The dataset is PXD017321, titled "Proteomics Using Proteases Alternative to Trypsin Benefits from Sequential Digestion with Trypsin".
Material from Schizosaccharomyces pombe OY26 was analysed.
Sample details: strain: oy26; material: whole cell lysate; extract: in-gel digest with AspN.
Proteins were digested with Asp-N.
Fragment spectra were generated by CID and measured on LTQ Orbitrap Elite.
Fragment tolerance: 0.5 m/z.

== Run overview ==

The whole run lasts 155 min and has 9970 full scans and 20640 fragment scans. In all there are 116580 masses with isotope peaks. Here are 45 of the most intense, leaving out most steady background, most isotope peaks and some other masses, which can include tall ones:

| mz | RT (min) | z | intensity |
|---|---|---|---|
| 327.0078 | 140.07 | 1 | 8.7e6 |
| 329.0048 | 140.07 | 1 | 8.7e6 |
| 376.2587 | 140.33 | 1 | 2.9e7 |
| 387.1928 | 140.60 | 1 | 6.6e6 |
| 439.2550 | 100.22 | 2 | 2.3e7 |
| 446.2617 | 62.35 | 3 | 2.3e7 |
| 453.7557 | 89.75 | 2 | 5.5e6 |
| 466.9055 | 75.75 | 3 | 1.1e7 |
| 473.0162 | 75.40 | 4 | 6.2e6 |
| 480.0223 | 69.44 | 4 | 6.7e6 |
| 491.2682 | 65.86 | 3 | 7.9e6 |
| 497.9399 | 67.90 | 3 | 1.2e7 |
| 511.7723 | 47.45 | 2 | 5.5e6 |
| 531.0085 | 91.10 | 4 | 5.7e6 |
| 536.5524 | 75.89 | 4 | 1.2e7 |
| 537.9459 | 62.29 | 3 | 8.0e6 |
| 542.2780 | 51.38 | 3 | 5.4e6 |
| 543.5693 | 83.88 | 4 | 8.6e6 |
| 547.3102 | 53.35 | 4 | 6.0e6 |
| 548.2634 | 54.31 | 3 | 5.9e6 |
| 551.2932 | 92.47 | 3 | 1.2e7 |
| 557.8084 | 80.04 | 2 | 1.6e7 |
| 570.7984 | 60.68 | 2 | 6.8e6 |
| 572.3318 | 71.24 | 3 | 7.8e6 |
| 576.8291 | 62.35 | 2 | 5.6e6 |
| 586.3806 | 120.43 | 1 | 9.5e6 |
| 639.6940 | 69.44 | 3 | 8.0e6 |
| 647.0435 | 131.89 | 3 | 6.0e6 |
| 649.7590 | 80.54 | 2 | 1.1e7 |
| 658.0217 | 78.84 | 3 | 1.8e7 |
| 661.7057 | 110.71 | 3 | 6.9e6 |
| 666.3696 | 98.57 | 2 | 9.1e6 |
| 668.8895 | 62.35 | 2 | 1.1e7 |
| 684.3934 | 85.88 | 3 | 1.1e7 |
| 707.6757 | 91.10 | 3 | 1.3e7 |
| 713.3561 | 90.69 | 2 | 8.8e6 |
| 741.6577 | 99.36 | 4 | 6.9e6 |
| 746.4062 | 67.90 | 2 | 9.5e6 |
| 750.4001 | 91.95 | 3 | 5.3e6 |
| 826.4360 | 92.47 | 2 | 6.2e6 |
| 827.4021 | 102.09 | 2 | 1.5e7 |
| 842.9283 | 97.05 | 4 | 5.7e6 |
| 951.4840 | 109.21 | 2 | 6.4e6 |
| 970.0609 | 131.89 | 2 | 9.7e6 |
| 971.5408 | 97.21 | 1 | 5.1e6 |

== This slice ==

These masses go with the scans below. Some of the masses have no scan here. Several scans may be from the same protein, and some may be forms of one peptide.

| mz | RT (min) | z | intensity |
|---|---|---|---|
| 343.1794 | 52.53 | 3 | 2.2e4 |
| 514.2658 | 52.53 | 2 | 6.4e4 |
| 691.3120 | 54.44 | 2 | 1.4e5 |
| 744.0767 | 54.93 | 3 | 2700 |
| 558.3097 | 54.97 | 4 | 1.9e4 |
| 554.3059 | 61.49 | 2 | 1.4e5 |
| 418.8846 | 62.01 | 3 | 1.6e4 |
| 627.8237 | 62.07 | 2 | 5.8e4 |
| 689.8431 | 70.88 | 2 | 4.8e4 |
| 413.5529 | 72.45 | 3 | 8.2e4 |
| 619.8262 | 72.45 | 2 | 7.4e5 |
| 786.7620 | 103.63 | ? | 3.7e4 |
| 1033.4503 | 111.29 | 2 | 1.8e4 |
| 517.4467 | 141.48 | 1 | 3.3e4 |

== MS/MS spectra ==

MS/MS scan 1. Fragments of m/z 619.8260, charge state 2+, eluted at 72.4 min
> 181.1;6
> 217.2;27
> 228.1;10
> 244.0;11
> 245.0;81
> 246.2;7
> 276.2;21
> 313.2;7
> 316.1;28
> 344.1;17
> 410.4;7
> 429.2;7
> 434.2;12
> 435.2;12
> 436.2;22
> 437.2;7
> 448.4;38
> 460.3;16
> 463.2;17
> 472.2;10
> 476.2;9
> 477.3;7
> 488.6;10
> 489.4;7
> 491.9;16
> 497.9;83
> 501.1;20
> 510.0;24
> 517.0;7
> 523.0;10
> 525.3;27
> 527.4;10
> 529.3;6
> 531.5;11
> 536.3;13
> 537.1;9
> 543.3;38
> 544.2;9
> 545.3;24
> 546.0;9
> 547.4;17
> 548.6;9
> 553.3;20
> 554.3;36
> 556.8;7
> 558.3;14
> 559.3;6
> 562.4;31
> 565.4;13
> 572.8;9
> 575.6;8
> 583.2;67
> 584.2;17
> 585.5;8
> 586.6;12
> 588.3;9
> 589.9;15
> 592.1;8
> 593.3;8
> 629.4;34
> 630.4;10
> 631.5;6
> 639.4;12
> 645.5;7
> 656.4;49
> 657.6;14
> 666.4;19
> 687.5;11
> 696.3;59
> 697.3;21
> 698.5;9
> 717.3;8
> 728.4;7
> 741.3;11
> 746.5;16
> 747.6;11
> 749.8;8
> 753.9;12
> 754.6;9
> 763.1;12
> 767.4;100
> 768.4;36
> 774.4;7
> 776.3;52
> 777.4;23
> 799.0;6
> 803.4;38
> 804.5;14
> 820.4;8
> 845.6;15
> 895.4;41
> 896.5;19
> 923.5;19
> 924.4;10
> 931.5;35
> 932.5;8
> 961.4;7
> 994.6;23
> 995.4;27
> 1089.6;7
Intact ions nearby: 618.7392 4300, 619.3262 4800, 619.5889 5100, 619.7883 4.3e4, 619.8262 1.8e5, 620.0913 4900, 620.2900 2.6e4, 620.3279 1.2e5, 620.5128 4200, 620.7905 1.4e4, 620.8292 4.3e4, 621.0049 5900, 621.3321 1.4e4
Interpreted peaks:
y4: 436.2
y5 +F: 583.2
y6 +I: 696.3
y7 +A: 767.4
y8 +K: 895.4
y8²⁺: 448.4
y9 +V: 994.6
y9²⁺: 497.9
y10²⁺ +E: 562.4
b2 +DE: 245.0
b3 +V: 344.1
b4 +K: 472.2
b5 +A: 543.3
b6 +I: 656.4
b7 +F: 803.4
b8 +K: 931.5
b10 +SA: 1089.6
b5-H2O: 525.3
a3: 316.1
y4+i: 437.2
b5+i: 544.2
y5+i: 584.2
b6+i: 657.6
y6+i: 697.3
y7+i: 768.4
b7+i: 804.5
y8+i: 896.5
b8+i: 932.5
Rank 1: DEVKAIFKSAM (firm)

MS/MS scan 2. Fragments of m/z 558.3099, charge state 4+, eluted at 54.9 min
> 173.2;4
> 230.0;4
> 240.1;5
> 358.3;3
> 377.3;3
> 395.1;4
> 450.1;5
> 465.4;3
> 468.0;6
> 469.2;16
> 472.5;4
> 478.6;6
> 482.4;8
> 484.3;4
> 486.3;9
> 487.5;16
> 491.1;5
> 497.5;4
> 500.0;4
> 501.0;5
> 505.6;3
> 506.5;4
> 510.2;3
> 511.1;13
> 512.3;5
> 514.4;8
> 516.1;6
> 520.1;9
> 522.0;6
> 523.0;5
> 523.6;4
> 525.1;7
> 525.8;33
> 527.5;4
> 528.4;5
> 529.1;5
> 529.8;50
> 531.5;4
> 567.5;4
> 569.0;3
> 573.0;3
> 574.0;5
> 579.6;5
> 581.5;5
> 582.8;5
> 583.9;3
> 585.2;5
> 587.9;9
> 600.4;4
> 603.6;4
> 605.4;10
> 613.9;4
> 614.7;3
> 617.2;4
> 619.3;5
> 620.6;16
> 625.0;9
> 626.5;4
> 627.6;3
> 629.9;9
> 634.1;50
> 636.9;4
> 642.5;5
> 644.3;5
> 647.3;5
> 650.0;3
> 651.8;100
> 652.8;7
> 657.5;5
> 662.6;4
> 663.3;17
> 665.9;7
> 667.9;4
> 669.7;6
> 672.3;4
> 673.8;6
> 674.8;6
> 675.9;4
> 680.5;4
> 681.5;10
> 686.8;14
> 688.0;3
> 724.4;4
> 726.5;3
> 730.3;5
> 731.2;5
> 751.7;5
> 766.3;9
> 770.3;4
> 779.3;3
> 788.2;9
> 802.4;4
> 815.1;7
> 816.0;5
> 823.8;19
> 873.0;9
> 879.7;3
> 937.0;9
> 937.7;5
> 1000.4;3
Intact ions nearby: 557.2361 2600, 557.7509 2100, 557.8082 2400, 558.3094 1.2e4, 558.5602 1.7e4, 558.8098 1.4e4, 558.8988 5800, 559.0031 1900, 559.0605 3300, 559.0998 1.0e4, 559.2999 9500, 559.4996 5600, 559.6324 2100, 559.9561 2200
Interpreted peaks:
y4: 358.3
y5 +Q: 486.3
y6 +V: 585.2
y8 +NA: 770.3
y17³⁺: 620.6
y18³⁺ +K: 663.3
b14²⁺: 788.2
b14³⁺: 525.8
b15²⁺ +A: 823.8
b16²⁺ +V: 873.0
b17²⁺ +Q: 937.0
b17³⁺: 625.0
b11-H2O²⁺: 629.9
y19³⁺ or b19³⁺: 686.8
Rank 1: DGAKVHRELRNAINAVQKGPG (firm)

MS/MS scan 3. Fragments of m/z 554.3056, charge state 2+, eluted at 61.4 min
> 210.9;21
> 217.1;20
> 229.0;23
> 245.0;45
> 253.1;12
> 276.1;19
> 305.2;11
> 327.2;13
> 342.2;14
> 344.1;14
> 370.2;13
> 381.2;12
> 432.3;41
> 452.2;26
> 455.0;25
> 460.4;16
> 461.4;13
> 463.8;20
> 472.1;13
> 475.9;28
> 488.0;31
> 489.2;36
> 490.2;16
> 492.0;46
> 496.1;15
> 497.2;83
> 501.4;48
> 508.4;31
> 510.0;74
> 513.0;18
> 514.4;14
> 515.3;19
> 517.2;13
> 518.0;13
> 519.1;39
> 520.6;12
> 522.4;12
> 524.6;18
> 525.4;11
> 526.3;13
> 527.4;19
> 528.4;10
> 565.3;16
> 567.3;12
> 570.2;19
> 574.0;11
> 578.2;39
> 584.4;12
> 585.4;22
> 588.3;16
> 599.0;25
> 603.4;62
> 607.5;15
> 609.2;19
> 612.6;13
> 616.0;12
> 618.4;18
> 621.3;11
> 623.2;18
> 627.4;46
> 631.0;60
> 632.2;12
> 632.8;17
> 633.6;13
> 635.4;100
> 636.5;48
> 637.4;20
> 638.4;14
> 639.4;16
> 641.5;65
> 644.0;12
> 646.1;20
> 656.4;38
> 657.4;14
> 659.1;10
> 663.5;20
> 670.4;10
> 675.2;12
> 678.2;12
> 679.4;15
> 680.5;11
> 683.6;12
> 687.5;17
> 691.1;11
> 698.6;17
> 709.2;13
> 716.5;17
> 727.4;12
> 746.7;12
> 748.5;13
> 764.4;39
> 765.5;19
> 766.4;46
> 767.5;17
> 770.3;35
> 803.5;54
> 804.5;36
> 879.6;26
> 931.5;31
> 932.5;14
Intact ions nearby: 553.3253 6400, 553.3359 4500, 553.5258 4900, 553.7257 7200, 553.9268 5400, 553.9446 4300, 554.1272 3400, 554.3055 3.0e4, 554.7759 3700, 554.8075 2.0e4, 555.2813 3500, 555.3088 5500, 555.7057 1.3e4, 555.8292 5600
Relative to scan 1, the neutral mass is about 131.04 Da lighter. The peaks in common include scan 1's b2, b3, b4, b6, b7 and b8. Moved by the same mass, divided by the ion's charge: scan 1's y4 to 305.2 (y3 here), y5 to 452.2 (y4 here), y6 to 565.3 (y5 here), y8 to 764.4 (y7 here), y9²⁺ to 432.3 (y8²⁺ here).
Interpreted peaks:
y3 +KSA: 305.2
y4 +F: 452.2
y5 +I: 565.3
y7 +KA: 764.4
y8²⁺ +V: 432.3
b2 +DE: 245.0
b3 +V: 344.1
b4 +K: 472.1
b6 +AI: 656.4
b7 +F: 803.5
b8 +K: 931.5
b9²⁺ +S: 510.0
b5-NH3: 526.3
b6-NH3: 639.4
a2: 217.1
b6+i: 657.4
y7+i: 765.5
b7+i: 804.5
b8+i: 932.5
Rank 1: DEVKAIFKSA (firm)

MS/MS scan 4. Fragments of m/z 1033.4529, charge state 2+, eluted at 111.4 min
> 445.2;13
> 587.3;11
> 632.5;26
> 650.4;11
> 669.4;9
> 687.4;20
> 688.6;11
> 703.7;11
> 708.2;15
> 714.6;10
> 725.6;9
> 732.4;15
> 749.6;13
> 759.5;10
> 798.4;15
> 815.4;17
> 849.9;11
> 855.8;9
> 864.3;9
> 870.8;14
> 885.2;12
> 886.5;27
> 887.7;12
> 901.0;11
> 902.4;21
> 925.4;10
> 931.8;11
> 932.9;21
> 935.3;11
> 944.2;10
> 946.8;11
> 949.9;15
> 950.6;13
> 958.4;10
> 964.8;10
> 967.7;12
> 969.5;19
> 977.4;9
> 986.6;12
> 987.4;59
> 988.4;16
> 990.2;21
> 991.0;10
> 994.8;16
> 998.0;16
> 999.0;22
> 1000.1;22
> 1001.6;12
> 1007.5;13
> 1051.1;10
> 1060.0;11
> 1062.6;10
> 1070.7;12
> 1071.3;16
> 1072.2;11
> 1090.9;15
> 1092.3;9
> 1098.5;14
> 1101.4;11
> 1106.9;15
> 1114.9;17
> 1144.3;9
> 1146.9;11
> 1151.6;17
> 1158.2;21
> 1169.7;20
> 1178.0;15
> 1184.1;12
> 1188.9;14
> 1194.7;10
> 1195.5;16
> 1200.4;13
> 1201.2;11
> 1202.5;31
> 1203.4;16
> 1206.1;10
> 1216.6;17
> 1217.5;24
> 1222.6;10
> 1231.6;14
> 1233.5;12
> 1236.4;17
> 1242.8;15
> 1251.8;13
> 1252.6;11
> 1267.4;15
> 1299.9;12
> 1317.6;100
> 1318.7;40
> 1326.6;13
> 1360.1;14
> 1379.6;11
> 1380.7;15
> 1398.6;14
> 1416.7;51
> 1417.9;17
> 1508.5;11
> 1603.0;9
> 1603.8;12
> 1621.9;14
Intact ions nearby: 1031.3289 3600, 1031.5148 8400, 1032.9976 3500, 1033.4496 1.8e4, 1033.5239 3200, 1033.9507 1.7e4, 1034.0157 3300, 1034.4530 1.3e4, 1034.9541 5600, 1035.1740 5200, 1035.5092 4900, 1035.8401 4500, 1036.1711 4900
Interpreted peaks:
y4: 445.2
y6 +EL: 687.4
y7 +Q: 815.4
y8 +A: 886.5
y9 +T: 987.4
y11 +SQ: 1202.5
y12 +D: 1317.6
y13 +V: 1416.7
y16²⁺ +NSW: 902.4
b5: 650.4
b7 +VD: 864.3
b12: 1379.6
y7-NH3: 798.4
y9-H2O: 969.5
y10-NH3: 1098.5
y13-H2O: 1398.6
b14-H2O: 1603.8
y6+i: 688.6
y8+i: 887.7
y9+i: 988.4
y11+i: 1203.4
y12+i: 1318.7
Rank 1: DFNSWVDSQTAQELASHM (firm)

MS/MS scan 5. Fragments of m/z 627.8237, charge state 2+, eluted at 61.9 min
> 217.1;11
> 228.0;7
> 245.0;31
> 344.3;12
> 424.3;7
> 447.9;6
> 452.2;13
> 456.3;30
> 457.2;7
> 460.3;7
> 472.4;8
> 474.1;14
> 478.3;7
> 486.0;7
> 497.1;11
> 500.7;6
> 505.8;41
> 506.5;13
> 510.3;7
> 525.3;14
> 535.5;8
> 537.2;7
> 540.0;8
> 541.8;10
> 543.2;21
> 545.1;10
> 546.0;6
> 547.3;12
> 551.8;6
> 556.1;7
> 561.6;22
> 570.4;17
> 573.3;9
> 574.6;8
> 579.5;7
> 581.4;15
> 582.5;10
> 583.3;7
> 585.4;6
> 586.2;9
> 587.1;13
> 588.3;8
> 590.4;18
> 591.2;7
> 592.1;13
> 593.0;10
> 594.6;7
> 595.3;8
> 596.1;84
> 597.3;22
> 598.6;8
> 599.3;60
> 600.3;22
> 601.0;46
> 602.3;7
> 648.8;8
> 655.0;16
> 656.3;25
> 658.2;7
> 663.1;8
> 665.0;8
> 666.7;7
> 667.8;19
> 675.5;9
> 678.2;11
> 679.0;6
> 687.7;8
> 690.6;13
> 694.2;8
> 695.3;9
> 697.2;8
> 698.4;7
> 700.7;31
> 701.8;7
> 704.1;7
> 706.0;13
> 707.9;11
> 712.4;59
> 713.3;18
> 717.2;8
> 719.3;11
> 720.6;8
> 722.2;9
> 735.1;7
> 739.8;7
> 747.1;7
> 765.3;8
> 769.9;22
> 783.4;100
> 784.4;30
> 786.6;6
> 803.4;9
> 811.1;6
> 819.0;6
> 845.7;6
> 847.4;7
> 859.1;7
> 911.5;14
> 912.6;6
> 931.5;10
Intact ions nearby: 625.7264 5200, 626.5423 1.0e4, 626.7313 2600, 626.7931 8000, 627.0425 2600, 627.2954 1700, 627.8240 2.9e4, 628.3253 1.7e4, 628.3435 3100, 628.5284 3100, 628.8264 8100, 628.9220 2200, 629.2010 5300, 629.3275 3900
Compared with scan 1, this peptide measures about 16.00 Da heavier. Recurring here: scan 1's b2, b4, b5, b6, b7 and b8. Moved by the same mass: scan 1's y4 to 452.2, y5 to 599.3, y6 to 712.4, y7 to 783.4, y8 to 911.5.
Interpreted peaks:
y4: 452.2
y5 +F: 599.3
y6 +I: 712.4
y7 +A: 783.4
y8 +K: 911.5
y8²⁺: 456.3
y9²⁺ +V: 505.8
y10²⁺ +E: 570.4
b2 +DE: 245.0
b4 +VK: 472.4
b5 +A: 543.2
b6 +I: 656.3
b7 +F: 803.4
b8 +K: 931.5
y6-NH3: 695.3
y7-H2O: 765.3
b5-H2O: 525.3
a2: 217.1
y5+i: 600.3
y6+i: 713.3
y7+i: 784.4
y8+i: 912.6
Rank 1: DEVKAIFKSAM(ox) (firm)

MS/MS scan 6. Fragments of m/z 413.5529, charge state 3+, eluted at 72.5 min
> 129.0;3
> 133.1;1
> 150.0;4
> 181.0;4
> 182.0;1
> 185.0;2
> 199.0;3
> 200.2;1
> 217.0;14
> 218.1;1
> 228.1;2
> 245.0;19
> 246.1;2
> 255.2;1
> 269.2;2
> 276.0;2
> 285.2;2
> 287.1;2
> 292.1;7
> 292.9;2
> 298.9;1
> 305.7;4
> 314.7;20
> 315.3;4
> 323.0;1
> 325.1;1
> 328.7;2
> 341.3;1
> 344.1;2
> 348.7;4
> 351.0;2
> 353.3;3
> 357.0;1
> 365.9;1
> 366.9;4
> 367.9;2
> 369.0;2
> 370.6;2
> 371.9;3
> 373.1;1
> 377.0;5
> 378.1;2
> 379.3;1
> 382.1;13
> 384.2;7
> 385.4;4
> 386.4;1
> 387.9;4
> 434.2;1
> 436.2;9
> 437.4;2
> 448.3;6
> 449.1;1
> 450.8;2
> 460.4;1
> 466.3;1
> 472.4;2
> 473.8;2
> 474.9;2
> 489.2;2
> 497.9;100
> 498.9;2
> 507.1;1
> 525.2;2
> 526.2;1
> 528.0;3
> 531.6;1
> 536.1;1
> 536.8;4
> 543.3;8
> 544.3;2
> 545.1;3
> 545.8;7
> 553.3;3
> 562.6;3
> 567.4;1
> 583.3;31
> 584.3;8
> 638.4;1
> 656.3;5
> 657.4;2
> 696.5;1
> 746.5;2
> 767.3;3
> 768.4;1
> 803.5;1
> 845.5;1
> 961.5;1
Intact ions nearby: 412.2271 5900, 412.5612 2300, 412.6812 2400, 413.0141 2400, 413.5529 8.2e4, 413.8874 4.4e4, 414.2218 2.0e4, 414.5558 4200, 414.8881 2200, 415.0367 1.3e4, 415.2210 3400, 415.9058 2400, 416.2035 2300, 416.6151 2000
Same neutral mass as scan 1, in a different charge state and at about the same time. Recurring here: scan 1's b2, b5, b6, y4, y5, y7, y8²⁺ and y9²⁺.
Interpreted peaks:
y1 +M: 150.0
y4 +KSA: 436.2
y5 +F: 583.3
y5²⁺: 292.1
y6²⁺ +I: 348.7
y7 +A: 767.3
y7²⁺: 384.2
y8²⁺ +K: 448.3
y9²⁺ +V: 497.9
b2 +DE: 245.0
b5 +VKA: 543.3
b6 +I: 656.3
y10-H2O²⁺: 553.3
b5-H2O: 525.2
a2: 217.0
y4+i: 437.4
b5+i: 544.3
y5+i: 584.3
b6+i: 657.4
y7+i: 768.4
Rank 1: DEVKAIFKSAM (firm)

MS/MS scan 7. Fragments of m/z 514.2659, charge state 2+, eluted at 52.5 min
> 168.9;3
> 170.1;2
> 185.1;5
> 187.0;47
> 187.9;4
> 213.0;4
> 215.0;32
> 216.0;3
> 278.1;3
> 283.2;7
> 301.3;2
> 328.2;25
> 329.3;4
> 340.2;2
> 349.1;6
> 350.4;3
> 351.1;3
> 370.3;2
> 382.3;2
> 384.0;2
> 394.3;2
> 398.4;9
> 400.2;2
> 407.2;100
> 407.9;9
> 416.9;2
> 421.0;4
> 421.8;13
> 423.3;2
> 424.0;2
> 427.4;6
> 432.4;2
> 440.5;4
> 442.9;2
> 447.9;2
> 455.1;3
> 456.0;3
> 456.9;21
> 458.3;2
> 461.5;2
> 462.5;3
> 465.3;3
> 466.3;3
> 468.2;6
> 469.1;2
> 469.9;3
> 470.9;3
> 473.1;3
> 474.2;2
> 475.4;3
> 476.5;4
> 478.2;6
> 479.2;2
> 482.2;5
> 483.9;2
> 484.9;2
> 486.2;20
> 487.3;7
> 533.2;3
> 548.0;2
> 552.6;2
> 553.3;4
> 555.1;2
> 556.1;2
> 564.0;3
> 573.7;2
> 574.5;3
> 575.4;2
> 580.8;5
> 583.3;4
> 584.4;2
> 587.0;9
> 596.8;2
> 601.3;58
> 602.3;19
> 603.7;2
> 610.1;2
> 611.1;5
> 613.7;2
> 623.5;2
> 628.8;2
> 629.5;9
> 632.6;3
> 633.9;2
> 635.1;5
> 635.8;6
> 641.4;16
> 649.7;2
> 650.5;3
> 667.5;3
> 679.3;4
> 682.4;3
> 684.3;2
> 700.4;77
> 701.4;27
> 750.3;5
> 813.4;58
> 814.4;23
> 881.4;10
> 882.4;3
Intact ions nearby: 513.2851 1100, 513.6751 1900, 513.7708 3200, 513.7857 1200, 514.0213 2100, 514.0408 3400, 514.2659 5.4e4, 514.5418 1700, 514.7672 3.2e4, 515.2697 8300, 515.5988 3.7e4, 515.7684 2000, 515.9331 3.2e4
Interpreted peaks:
y2 +MK: 278.1
y3 +A: 349.1
y4 +H: 486.2
y5 +D: 601.3
y6 +V: 700.4
y7 +L: 813.4
y7²⁺: 407.2
y8²⁺ +V: 456.9
b2 +DV: 215.0
b3 +L: 328.2
b6 +VDH: 679.3
b7 +A: 750.3
b8 +M: 881.4
y5-H2O: 583.3
y7-H2O²⁺: 398.4
a2: 187.0
y4+i: 487.3
y5+i: 602.3
y6+i: 701.4
y7+i: 814.4
b8+i: 882.4
Rank 1: DVLVDHAMK (firm)

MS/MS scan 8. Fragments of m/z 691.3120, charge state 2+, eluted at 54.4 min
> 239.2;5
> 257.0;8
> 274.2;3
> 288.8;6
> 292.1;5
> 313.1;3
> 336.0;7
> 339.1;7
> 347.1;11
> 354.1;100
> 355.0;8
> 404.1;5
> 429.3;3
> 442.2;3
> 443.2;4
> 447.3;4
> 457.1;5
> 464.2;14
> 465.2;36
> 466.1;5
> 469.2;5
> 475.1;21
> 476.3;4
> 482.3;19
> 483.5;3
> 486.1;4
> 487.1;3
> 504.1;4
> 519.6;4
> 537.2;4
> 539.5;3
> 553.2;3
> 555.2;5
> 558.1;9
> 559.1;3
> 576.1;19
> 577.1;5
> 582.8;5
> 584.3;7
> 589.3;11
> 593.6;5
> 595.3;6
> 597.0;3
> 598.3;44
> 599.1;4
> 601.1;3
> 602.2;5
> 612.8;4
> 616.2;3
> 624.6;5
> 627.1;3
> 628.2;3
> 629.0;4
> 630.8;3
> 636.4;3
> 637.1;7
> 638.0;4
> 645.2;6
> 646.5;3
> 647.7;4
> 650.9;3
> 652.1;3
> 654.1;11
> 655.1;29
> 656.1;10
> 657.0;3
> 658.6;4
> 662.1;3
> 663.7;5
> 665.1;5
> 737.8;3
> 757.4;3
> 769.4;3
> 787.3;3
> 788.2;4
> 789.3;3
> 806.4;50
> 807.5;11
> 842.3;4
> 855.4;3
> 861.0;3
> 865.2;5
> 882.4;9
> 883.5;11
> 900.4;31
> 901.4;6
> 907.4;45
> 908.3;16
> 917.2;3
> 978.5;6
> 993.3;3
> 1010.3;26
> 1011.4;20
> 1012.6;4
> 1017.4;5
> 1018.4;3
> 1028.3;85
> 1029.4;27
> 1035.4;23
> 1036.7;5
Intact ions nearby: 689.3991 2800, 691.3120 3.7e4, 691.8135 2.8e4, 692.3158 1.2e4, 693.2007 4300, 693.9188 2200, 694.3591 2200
Interpreted peaks:
y2 +TH: 257.0
y3 +P: 354.1
y4 +Q: 482.3
y5 +I: 595.3
y7 +NP: 806.4
y8 +T: 907.4
y9 +A: 978.5
y10 +G: 1035.4
y11²⁺ +C(cam): 598.3
b3 +DAC(cam): 347.1
b4 +G: 404.1
b5 +A: 475.1
b6 +T: 576.1
b8 +NP: 787.3
b9 +I: 900.4
b10 +Q: 1028.3
y4-H2O: 464.2
y4-NH3: 465.2
y10-H2O: 1017.4
y11-H2O²⁺: 589.3
b5-H2O: 457.1
b6-H2O: 558.1
b9-H2O: 882.4
b10-H2O: 1010.3
y3+i: 355.0
y4-NH3+i: 466.1
y4+i: 483.5
b6-H2O+i: 559.1
b6+i: 577.1
y7+i: 807.5
b9+i: 901.4
y8+i: 908.3
b10+i: 1029.4
Rank 1: DAC(cam)GATNPIQPTH (good); else DAC(cam)GATPNIQPTH (speculative)
The peaks leave doubt about the order of one residue pair.

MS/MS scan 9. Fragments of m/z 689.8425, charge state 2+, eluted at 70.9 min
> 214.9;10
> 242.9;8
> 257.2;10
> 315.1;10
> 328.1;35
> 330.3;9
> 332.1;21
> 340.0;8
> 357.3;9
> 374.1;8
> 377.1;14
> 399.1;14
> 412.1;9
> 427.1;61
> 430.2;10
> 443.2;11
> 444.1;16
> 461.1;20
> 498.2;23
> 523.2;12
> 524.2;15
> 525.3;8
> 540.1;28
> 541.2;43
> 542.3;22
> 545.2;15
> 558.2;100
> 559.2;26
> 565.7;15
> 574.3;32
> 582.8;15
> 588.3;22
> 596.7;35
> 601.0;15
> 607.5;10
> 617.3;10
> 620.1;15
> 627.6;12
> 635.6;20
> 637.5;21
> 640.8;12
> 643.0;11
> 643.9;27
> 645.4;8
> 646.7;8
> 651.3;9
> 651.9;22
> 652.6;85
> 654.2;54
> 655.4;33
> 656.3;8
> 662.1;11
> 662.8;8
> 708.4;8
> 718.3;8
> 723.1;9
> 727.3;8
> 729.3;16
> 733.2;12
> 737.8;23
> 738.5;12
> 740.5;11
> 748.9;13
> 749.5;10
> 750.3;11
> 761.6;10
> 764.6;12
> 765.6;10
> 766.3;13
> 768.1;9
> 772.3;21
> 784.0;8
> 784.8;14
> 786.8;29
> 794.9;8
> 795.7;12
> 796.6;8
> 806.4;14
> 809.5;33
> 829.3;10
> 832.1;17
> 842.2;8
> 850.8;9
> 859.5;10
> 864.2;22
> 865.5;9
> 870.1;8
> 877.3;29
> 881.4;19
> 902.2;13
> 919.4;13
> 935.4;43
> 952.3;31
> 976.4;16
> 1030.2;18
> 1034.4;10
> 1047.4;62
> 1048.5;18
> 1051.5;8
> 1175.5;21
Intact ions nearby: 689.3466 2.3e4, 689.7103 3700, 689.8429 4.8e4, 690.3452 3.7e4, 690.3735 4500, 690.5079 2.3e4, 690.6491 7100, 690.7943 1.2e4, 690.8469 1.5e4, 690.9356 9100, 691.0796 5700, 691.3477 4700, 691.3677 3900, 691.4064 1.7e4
Interpreted peaks:
y3 +KQG: 332.1
y7: 881.4
y8 +A: 952.3
y9 +V: 1051.5
y10²⁺ +L: 582.8
b2 +DV: 214.9
b3 +L: 328.1
b4 +V: 427.1
b5 +A: 498.2
b7 +NC(cam): 772.3
b8 +F: 919.4
b9 +Q: 1047.4
b10 +K: 1175.5
y9-NH3: 1034.4
b9+i: 1048.5
Rank 1: DVLVANC(cam)FQKQG (firm)

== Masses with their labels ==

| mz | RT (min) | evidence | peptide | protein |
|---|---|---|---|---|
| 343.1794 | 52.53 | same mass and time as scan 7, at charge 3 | DVLVDHAMK | adh4 |
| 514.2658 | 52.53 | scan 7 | DVLVDHAMK | adh4 |
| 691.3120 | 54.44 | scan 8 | DAC(cam)GATNPIQPTH | adh4 |
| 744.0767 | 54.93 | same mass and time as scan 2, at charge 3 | DGAKVHRELRNAINAVQKGPG | mnn9 |
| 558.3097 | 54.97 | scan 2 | DGAKVHRELRNAINAVQKGPG | mnn9 |
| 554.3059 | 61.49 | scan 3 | DEVKAIFKSA | adh4 |
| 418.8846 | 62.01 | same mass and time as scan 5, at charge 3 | DEVKAIFKSAM(ox) | adh4 |
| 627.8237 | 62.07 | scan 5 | DEVKAIFKSAM(ox) | adh4 |
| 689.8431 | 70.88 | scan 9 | DVLVANC(cam)FQKQG | mnn9 |
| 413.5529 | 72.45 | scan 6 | DEVKAIFKSAM | adh4 |
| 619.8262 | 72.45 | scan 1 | DEVKAIFKSAM | adh4 |
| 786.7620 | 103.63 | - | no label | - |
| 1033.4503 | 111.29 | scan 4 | DFNSWVDSQTAQELASHM | mnn9 |
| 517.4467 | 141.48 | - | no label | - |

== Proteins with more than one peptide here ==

- Scans 1, 3, 5, 6, 7 and 8: 4 peptides of Alcohol dehydrogenase 4 (adh4, Q09669). These scans cover residues 390-422 of its 422 residues.
- Scans 2, 4 and 9: 3 peptides of Mannan polymerase complex subunit mnn9 (mnn9, O36022). These scans cover residues 106-126, 207-218 and 225-242 of its 337 residues.